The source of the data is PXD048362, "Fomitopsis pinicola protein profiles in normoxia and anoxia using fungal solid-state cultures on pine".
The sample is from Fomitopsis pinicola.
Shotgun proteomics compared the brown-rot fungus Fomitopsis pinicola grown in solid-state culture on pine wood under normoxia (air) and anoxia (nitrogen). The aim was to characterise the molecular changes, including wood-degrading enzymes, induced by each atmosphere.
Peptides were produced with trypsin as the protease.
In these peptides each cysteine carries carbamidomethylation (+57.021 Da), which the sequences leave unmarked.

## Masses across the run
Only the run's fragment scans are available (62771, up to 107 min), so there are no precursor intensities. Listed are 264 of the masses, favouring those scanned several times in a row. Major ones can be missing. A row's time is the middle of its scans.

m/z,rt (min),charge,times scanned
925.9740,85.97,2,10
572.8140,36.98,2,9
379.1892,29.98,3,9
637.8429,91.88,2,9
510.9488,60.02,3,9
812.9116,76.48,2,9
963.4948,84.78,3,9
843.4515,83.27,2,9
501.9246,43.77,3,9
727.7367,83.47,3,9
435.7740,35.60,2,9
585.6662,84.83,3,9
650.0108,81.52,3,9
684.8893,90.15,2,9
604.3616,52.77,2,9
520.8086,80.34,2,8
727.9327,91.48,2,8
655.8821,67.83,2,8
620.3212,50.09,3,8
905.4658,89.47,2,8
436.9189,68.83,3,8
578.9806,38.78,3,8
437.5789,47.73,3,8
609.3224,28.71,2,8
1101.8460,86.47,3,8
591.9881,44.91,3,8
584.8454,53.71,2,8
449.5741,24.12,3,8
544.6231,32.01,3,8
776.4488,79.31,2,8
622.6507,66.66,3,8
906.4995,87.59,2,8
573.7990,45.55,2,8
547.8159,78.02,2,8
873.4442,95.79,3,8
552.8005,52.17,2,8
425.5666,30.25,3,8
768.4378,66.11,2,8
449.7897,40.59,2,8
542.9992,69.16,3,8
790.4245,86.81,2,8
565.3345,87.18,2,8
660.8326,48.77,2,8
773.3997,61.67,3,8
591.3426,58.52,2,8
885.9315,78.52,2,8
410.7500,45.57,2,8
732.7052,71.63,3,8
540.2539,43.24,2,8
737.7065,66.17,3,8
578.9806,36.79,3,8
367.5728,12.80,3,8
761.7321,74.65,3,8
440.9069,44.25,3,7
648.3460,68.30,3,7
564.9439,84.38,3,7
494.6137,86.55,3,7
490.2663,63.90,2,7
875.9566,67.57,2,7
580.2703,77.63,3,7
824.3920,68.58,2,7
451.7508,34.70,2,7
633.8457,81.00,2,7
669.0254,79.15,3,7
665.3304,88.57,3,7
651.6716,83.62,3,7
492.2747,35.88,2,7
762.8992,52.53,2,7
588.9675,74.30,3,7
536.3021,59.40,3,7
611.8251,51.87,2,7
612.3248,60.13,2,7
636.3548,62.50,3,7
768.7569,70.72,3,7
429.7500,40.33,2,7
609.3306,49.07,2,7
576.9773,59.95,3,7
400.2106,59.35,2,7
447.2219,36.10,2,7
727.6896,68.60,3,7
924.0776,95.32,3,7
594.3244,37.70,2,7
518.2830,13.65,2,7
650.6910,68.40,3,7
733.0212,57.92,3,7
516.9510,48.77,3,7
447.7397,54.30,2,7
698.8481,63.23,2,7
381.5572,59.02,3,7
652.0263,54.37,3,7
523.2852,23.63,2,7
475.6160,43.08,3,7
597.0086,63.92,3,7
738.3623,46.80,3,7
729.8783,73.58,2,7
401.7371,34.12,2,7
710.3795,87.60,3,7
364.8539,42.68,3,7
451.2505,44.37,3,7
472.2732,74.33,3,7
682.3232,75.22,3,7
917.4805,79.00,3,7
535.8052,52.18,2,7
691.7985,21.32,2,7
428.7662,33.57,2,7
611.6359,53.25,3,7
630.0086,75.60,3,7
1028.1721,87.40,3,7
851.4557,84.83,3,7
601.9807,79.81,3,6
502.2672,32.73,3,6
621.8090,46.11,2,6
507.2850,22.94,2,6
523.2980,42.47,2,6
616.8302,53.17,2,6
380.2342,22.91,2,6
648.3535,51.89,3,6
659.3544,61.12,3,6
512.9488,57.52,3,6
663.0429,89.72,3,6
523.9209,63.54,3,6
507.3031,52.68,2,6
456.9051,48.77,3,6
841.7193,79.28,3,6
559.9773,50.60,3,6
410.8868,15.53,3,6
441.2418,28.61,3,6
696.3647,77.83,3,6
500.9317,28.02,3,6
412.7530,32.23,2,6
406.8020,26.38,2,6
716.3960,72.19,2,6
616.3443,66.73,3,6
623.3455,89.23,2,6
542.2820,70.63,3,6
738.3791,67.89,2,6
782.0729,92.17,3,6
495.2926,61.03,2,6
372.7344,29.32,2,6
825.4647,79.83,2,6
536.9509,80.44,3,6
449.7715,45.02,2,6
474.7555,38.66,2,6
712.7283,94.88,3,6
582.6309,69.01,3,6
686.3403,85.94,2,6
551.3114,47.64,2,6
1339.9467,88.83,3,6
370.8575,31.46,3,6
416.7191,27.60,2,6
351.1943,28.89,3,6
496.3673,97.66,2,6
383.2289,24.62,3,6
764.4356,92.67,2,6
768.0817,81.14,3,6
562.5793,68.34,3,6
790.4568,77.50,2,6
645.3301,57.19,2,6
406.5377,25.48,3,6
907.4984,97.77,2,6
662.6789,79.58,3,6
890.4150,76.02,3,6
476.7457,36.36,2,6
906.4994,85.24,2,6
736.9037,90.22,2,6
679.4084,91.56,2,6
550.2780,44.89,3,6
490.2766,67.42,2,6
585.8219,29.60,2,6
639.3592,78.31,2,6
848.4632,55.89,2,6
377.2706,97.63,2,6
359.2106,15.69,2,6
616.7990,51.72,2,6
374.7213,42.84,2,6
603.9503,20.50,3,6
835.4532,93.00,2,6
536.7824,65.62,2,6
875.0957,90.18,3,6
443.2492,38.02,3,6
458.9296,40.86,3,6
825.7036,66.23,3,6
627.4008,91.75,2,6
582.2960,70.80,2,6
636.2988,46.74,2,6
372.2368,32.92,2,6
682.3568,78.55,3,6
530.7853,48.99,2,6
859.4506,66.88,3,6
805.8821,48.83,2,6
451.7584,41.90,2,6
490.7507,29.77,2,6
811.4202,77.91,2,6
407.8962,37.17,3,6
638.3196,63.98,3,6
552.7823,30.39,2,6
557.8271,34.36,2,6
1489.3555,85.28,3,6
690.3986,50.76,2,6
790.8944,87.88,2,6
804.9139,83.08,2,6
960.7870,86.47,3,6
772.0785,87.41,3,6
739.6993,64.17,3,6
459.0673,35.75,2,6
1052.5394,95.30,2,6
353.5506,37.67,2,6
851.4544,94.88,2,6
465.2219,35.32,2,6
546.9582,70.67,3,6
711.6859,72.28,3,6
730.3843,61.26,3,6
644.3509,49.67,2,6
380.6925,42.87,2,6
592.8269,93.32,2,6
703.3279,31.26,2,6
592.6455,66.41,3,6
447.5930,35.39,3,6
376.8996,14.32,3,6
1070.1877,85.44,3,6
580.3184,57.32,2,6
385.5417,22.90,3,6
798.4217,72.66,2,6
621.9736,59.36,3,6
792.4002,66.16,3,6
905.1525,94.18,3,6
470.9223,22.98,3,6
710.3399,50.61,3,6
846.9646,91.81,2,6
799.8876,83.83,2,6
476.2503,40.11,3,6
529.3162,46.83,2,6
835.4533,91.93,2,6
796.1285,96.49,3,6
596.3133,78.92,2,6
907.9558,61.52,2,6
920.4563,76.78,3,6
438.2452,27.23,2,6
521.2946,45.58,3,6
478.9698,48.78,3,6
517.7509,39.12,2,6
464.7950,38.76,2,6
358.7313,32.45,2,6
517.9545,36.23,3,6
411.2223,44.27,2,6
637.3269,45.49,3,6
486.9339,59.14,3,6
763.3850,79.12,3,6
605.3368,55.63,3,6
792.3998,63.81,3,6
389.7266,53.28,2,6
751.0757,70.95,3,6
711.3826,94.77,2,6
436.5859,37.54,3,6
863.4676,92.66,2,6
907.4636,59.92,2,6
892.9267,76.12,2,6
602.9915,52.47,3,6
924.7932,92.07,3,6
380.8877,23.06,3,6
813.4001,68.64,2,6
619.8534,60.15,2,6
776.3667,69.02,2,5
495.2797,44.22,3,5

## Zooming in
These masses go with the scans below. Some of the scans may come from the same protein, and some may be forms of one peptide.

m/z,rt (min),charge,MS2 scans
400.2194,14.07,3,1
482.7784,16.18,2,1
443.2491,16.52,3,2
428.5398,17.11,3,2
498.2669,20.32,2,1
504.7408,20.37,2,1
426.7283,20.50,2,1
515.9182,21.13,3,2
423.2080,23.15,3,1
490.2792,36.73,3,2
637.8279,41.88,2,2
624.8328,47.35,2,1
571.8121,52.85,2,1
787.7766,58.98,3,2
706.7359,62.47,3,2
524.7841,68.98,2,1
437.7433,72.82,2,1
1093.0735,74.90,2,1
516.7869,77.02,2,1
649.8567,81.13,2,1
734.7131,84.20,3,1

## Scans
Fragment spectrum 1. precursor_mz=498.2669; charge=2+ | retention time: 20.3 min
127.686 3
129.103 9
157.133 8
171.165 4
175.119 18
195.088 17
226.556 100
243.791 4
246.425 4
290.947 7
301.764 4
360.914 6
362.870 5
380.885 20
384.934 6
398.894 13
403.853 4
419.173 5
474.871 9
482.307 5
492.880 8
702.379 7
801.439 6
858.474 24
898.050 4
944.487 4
Interpretation: HGVGEVLER
Posterior probability: 99%
Competing matches: none
Annotation:
  858.47 y8
  175.12 y1
  195.09 b2
  702.38 y6
  801.44 y7

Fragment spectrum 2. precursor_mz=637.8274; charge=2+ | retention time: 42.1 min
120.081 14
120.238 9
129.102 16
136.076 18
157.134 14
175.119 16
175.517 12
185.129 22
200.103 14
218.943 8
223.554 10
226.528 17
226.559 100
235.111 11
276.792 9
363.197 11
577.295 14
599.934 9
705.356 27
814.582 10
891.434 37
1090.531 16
Interpretation: LAAQWQVDTSR
Posterior probability: 99%
Competing matches: none
Annotation:
  891.43 y7
  705.36 y6
  185.13 b2
  175.12 y1
  1090.53 y9
  157.13 a2
  577.30 y5
  363.20 y3

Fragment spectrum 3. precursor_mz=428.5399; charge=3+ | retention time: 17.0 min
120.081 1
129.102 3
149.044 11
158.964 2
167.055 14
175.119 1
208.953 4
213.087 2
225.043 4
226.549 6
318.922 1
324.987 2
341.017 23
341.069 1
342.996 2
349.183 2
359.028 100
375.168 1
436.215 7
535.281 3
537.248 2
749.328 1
Interpretation: M(+15.99)KFNPDVSSSR
Posterior probability: 90%
Competing matches: none
Annotation:
  436.22 y4
  535.28 y5
  349.18 y3
  537.25 b4
  175.12 y1
  120.08 imm. F
  749.33 b6
  375.17 b6^2

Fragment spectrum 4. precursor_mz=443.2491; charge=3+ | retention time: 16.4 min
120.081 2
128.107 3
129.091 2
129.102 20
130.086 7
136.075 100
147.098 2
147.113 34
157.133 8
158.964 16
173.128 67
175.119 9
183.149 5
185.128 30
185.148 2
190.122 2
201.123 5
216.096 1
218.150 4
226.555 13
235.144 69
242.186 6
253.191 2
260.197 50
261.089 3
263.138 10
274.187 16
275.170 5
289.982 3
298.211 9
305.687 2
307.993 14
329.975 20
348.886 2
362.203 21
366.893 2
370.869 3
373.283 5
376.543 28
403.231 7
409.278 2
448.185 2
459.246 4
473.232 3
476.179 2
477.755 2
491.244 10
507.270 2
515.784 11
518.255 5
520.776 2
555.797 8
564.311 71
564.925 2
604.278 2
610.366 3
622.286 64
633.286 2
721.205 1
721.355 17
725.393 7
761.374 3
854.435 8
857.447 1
Interpretation: SLPIRKDDEVR
Posterior probability: 99%
Competing matches: none
Annotation:
  564.31 y9^2
  173.13 a2
  376.54 y9^3
  274.19 y2
  515.78 y8^2
  175.12 y1
  555.80 y9-NH3^2
  403.23 y3
  725.39 int PIRKDD
  201.12 b2
  518.26 y4
  459.25 y7^2
  610.37 int PIRKD
  761.37 y6
  507.27 y8-NH3^2
  633.29 y5
Probable second peptide in the scan: YVMESGAK, charge 2, m/z 442.71; its peaks: y1 147.11, y2 218.15, b2 263.14, y3 275.17, y4 362.20, y5 491.24, y6 622.29, y7 721.36

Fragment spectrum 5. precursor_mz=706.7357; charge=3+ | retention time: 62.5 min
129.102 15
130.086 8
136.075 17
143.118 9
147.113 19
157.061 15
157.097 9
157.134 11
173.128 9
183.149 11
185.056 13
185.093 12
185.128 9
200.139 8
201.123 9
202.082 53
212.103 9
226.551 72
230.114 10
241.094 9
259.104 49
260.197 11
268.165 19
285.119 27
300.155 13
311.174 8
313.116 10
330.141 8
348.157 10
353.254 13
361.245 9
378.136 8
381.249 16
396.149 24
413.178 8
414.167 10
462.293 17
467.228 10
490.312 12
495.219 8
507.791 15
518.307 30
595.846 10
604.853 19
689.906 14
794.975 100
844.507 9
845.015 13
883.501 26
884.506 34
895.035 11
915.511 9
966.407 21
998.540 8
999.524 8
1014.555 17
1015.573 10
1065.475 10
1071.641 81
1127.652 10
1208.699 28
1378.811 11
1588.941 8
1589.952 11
Interpretation: SNGATVPIGIHPSNVVITTIK
Posterior probability: 99%
Competing matches: none
Annotation:
  794.98 y15^2
  1071.64 y10
  202.08 b2
  259.10 b3
  518.31 int PIGIH
  1208.70 y11
  604.85 y11^2
  268.17 int PIG
  147.11 y1
  462.29 y4
  381.25 int PIGI
  129.10 y1-H2O
  689.91 y13^2
  185.06 b2-NH3
  845.02 y16^2 iso1
  185.09 int PS
  1589.95 y15 iso1
  260.20 y2
  895.04 y17^2
  1378.81 y13
  230.11 int GAT
  595.85 y11-H2O^2
  313.12 b4-NH3
  844.51 y16^2
  173.13 int TV-CO
  212.10 int GAT-H2O
  157.10 int PS-CO
  201.12 int TV
  241.09 b3-H2O
  361.25 y3
  1588.94 y15
  130.09 y1-NH3
  330.14 b4
  413.18 b5-H2O

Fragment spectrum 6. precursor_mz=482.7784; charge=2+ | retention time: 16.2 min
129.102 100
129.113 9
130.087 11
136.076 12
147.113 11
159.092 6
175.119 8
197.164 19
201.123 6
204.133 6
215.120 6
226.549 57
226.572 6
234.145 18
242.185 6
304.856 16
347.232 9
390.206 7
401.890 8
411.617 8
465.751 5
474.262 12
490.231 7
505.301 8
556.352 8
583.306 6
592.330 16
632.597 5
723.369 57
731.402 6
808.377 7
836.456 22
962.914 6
Interpretation: KIMSSALSK
Posterior probability: 99%
Competing matches: none
Annotation:
  129.10 y1-H2O
  723.37 y7
  836.46 y8
  234.15 y2
  592.33 y6
  474.26 precursor-NH3^2
  147.11 y1
  130.09 y1-NH3
  347.23 y3
  505.30 y5
  731.40 b7
  201.12 y4-NH3^2
  242.19 b2

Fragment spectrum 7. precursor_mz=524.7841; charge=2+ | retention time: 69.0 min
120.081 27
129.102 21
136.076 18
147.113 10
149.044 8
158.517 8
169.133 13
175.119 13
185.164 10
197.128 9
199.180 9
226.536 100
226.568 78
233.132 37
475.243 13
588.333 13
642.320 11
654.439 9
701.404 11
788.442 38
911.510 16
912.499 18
Interpretation: M(+15.99)LSLINWR
Posterior probability: 99%
Competing matches: none
Annotation:
  788.44 y6
  233.13 a2
  175.12 y1
  588.33 y4
  475.24 y3
  701.40 y5
  197.13 b2-CH4SO

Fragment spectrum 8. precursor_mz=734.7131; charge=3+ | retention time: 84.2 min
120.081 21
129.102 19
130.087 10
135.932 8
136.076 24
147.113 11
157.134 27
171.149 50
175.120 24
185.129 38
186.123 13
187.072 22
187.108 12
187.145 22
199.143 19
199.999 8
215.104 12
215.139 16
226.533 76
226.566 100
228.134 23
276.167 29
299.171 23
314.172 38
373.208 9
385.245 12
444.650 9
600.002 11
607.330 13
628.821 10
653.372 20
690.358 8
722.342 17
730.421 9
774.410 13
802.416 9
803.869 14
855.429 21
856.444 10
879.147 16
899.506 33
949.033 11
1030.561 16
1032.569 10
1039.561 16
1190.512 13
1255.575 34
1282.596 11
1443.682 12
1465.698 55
Interpretation: IAIGQLYGMTDALSDHIVER
Posterior probability: 90%
Competing matches: none
Annotation:
  185.13 b2
  157.13 a2
  175.12 y1
  136.08 imm. Y
  299.17 int IGQ
  855.43 y7
  653.37 y5
  722.34 y13^2
  1039.56 y9
  803.87 y14^2
  1443.68 y13

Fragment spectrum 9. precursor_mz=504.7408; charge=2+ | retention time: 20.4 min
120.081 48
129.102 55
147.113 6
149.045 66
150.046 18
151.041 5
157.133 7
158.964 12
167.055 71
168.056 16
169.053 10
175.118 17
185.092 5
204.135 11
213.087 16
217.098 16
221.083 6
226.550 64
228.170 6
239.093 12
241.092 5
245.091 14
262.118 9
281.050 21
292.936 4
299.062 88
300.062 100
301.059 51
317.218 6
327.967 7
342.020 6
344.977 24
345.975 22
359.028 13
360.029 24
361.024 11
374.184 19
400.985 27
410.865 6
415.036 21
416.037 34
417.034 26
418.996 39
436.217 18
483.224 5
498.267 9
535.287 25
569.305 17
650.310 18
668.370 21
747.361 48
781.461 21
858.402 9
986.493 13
Against scan 3, the neutral mass is about 275.13 Da lighter. The peaks in common include scan 3's y1, y4 and y5. Moved by the same mass: that scan's b4 to 262.12 (b2 here).
Interpretation: FNPDVSSSR
Posterior probability: 99%
Competing matches: none
Annotation:
  747.36 y7
  120.08 imm. F
  535.29 y5
  374.18 y7^2
  436.22 y4
  650.31 y6
  175.12 y1
  245.09 b2-NH3
  262.12 b2

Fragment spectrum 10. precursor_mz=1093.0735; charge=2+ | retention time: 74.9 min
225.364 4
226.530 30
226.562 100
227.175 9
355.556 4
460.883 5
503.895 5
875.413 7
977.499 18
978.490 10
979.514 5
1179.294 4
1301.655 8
Interpretation: LLLEAQESPAGVPQTFVEEK
Posterior probability: 60%
Competing matches: none
Annotation:
  977.50 y8
  227.18 b2
  1301.66 y12

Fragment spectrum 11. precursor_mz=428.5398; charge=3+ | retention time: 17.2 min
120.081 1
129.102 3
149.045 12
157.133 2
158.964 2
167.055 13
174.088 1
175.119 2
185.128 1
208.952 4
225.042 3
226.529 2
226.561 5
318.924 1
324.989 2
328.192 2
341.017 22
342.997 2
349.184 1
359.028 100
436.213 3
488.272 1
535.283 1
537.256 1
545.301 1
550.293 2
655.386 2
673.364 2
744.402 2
The same precursor as scan 3 and at about the same time. Recurring here: scan 3's b4, y1, y3, y4 and y5.
Interpretation: M(+15.99)KFNPDVSSSR
Posterior probability: 90%
Competing matches: none
Annotation:
  436.21 y4
  175.12 y1
  349.18 y3
  535.28 y5
  120.08 imm. F
  537.26 b4

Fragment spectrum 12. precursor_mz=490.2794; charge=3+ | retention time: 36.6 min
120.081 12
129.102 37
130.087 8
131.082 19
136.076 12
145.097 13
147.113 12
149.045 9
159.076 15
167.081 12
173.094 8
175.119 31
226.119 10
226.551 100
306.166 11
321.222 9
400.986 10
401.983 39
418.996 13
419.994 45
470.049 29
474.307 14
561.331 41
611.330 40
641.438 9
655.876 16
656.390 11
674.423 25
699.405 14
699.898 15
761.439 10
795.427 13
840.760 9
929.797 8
Interpretation: ASARPQPSLSSLVR
Posterior probability: 99%
Competing matches: none
Annotation:
  561.33 y5
  611.33 b6
  175.12 y1
  674.42 y6
  131.08 a2
  655.88 y12^2
  159.08 b2
  699.41 y13^2
  474.31 y4
  306.17 b6^2
  761.44 y7

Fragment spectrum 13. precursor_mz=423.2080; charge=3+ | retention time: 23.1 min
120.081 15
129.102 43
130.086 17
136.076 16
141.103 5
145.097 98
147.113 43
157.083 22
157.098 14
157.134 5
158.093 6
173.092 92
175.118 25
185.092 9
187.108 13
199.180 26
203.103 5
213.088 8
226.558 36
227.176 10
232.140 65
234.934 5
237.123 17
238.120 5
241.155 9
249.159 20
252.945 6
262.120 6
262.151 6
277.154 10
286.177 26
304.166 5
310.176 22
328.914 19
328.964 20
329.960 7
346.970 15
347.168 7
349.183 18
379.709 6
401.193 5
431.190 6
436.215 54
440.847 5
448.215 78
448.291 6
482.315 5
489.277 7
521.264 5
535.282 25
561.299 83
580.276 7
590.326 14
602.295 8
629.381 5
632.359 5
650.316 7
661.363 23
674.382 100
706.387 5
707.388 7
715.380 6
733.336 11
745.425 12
Compared with scan 11, the neutral mass is about 16.00 Da lighter. Shared peaks include scan 11's y1, y3, y4 and y5. Shifted by that mass: that scan's b4 to 521.26.
Interpretation: MKFNPDVSSSR
Posterior probability: 90%
Competing matches: none
Annotation:
  436.22 y4
  535.28 y5
  175.12 y1
  349.18 y3
  120.08 imm. F
  733.34 b6
  650.32 y6
  158.09 y1-NH3
  262.15 y2
  521.26 b4
Probable second peptide in the scan: TALITDGR, charge 2, m/z 423.74; its peaks: b2 173.09, y2 232.14, b3 286.18, y3 347.17, y4 448.22, y5 561.30, y6 674.38

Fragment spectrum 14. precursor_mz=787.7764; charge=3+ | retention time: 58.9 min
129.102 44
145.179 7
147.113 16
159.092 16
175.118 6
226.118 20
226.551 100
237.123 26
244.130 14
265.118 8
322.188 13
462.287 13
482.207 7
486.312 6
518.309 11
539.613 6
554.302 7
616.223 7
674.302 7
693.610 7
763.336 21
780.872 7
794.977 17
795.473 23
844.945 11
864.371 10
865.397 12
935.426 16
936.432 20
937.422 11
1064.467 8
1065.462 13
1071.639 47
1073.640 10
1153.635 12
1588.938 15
Against scan 5, the neutral mass is about 243.12 Da heavier. Shared peaks include scan 5's y1, y4, y10, y15 and y15^2.
Interpretation: DKSNGATVPIGIHPSNVVITTIK
Posterior probability: 90%
Competing matches: none
Annotation:
  1071.64 y10
  129.10 y1-H2O
  795.47 y15^2 iso1
  226.12 b2-H2O
  794.98 y15^2
  147.11 y1
  1588.94 y15
  244.13 b2
  462.29 y4
  1153.64 b12
  518.31 int PIGIH
  674.30 b7

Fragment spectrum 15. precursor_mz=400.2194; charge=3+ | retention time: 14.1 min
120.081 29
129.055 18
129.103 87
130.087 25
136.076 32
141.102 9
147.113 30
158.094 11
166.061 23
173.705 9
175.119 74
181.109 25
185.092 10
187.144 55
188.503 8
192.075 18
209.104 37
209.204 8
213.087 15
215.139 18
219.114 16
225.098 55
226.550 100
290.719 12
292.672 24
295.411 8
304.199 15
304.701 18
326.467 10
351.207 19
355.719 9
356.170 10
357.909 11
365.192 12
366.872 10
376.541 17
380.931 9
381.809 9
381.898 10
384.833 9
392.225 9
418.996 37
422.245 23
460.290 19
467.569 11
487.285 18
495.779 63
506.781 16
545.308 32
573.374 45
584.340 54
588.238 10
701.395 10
Interpretation: AHFAAPSSVRR
Posterior probability: 90%
Competing matches: none
Annotation:
  175.12 y1
  495.78 y9^2
  209.10 b2
  120.08 imm. F
  181.11 a2
  422.25 y8^2
  351.21 y6^2
  376.54 y10^3
  158.09 y1-NH3
  356.17 b3

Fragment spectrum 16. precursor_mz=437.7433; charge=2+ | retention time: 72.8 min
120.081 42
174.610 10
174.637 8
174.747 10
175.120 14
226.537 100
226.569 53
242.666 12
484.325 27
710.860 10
Interpretation: EFNVLPR
Posterior probability: 85%
Competing matches: none
Annotation:
  120.08 imm. F
  484.33 y4
  175.12 y1
  242.67 y4^2

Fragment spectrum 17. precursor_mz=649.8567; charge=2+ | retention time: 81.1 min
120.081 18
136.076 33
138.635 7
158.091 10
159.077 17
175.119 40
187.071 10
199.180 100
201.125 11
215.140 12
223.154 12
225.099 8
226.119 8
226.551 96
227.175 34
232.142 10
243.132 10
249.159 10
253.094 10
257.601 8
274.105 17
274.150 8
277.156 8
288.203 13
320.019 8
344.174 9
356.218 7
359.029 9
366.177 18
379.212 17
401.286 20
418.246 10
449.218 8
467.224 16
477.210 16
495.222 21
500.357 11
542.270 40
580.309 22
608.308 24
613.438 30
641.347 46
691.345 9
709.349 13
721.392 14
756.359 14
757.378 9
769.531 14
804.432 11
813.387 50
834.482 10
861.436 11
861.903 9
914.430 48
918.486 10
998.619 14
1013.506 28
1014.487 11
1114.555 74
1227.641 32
Interpretation: DANDNGVLVLLR
Posterior probability: 99%
Competing matches: none
Annotation:
  641.35 precursor-NH3^2
  175.12 y1
  613.44 y5
  401.29 y3
  159.08 a2
  769.53 y7
  288.20 y2
  500.36 y4
  187.07 b2
  158.09 y1-NH3
Probable second peptide in the scan: IIELDHLTVTGDVYFGR, charge 3, m/z 650.01; its peaks: b2 227.18, y2 232.14, b3 356.22, y4 542.27, b6 721.39, y7 813.39, y9 1013.51, y10 1114.56, y11 1227.64

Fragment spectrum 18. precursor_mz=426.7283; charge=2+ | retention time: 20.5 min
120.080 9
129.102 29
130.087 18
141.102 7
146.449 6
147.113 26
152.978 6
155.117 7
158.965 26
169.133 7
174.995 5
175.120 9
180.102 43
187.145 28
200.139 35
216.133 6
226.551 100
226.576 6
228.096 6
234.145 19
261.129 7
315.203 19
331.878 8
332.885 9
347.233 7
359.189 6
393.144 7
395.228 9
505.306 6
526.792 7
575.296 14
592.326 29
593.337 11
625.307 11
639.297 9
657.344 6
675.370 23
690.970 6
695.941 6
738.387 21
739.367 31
Compared with scan 6, the neutral mass is about 112.10 Da lighter. Recurring here: that scan's y1, y2, y3, y5 and y6.
Interpretation: IM(+15.99)SSALSK
Posterior probability: 99%
Competing matches: none
Annotation:
  739.37 y7
  129.10 y1-H2O
  592.33 y6
  147.11 y1
  675.37 y7-CH4SO
  234.15 y2
  130.09 y1-NH3
  575.30 y6-NH3
  347.23 y3
  261.13 b2
  393.14 int M(+15.99)SSA
  216.13 y2-H2O
  505.31 y5

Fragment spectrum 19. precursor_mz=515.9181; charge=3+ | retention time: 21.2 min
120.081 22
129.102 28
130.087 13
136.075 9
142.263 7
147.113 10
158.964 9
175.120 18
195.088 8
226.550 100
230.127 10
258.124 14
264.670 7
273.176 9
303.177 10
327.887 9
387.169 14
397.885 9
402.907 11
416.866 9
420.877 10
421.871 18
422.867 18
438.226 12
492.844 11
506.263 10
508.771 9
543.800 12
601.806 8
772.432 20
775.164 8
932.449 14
Interpretation: unknown

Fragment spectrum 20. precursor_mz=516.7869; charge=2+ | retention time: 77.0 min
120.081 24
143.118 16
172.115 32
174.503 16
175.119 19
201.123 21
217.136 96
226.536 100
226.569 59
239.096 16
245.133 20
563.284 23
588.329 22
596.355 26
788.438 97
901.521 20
Against scan 7, this peptide measures about 15.99 Da lighter. The peaks in common include that scan's y1, y4 and y6.
Interpretation: MLSLINWR
Posterior probability: 98%
Competing matches: none
Annotation:
  788.44 y6
  217.14 a2
  588.33 y4
  201.12 int LS
  245.13 b2
  901.52 y7
  175.12 y1

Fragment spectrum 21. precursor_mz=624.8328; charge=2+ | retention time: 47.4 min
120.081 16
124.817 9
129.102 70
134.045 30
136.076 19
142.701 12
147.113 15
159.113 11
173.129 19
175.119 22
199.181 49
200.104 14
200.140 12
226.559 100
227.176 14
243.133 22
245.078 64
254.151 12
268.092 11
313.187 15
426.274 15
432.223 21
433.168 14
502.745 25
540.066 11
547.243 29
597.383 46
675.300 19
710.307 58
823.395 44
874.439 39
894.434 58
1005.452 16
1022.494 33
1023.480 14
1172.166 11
Interpretation: LLQAIYDQER
Posterior probability: 99%
Competing matches: none
Annotation:
  710.31 y5
  894.43 y7
  199.18 a2
  823.40 y6
  1022.49 y8
  547.24 y4
  502.75 y8-H2O^2
  175.12 y1
  432.22 y3
  136.08 imm. Y
  1005.45 y8-NH3
  313.19 int LQA
  426.27 b4
  227.18 b2
  200.10 int QA

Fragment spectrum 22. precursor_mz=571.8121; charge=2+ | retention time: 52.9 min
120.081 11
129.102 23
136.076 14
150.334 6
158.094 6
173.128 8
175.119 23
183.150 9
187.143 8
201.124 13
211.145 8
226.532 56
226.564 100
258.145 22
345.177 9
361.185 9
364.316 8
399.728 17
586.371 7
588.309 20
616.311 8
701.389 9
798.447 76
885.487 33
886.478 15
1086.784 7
Interpretation: SGLSPINLADR
Posterior probability: 99%
Competing matches: none
Annotation:
  798.45 y7
  885.49 y8
  175.12 y1
  258.15 b3
  588.31 y5
  399.73 y7^2
  201.12 int LS
  701.39 y6
  345.18 b4
  361.19 y3
  183.15 int PI-CO
  211.15 int PI
  173.13 int LS-CO
  158.09 y1-NH3

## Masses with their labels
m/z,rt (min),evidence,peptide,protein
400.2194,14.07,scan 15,AHFAAPSSVRR,KOW domain-containing protein (S8G7B9)
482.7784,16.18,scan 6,KIMSSALSK,KOW domain-containing protein (S8G7B9)
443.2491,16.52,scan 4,SLPIRKDDEVR,KOW domain-containing protein (S8G7B9)
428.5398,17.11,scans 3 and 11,M(+15.99)KFNPDVSSSR,KOW domain-containing protein (S8G7B9)
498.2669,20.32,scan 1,HGVGEVLER,DUF4243 domain-containing protein (S8EM28)
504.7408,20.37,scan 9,FNPDVSSSR,KOW domain-containing protein (S8G7B9)
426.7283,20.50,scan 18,IM(+15.99)SSALSK,KOW domain-containing protein (S8G7B9)
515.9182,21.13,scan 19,unlabelled,-
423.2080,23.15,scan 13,MKFNPDVSSSR,KOW domain-containing protein (S8G7B9)
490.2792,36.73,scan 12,ASARPQPSLSSLVR,Proline dehydrogenase (S8DP62)
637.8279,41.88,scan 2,LAAQWQVDTSR,DUF4243 domain-containing protein (S8EM28)
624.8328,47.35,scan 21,LLQAIYDQER,DUF4243 domain-containing protein (S8EM28)
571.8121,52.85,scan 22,SGLSPINLADR,DUF4243 domain-containing protein (S8EM28)
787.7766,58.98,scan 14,DKSNGATVPIGIHPSNVVITTIK,KOW domain-containing protein (S8G7B9)
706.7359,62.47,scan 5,SNGATVPIGIHPSNVVITTIK,KOW domain-containing protein (S8G7B9)
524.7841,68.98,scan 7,M(+15.99)LSLINWR,Sm protein B (A0A165RH89)
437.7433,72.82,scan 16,EFNVLPR,Proline dehydrogenase (S8DP62)
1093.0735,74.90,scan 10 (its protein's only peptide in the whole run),LLLEAQESPAGVPQTFVEEK (uncertain),"PWI domain-containing protein (A0A165QXA0), if the peptide is right (rests on one peptide)"
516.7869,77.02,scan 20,MLSLINWR,Sm protein B (A0A165RH89)
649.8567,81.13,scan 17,DANDNGVLVLLR,DUF4243 domain-containing protein (S8EM28)
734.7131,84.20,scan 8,IAIGQLYGMTDALSDHIVER,Proline dehydrogenase (S8DP62)

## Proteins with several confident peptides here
- Scans 1, 2, 17, 21 and 22: 5 peptides of DUF4243 domain-containing protein (FOMPIDRAFT_1112187, S8EM28, Fomitopsis schrenkii). These scans cover residues 67-87, 128-136, 142-153 and 270-280 of its 498 residues.
- Scans 3, 4, 5, 6, 9, 11, 13, 14, 15 and 18: 8 peptides of KOW domain-containing protein (FOMPIDRAFT_1154752, S8G7B9, Fomitopsis schrenkii). These scans cover residues 1-11, 17-36, 46-56 and 87-109 of its 137 residues.
- Scans 8, 12 and 16: 3 peptides of Proline dehydrogenase (FOMPIDRAFT_162757, S8DP62, Fomitopsis schrenkii). These scans cover residues 76-89, 328-334 and 515-534 of its 591 residues.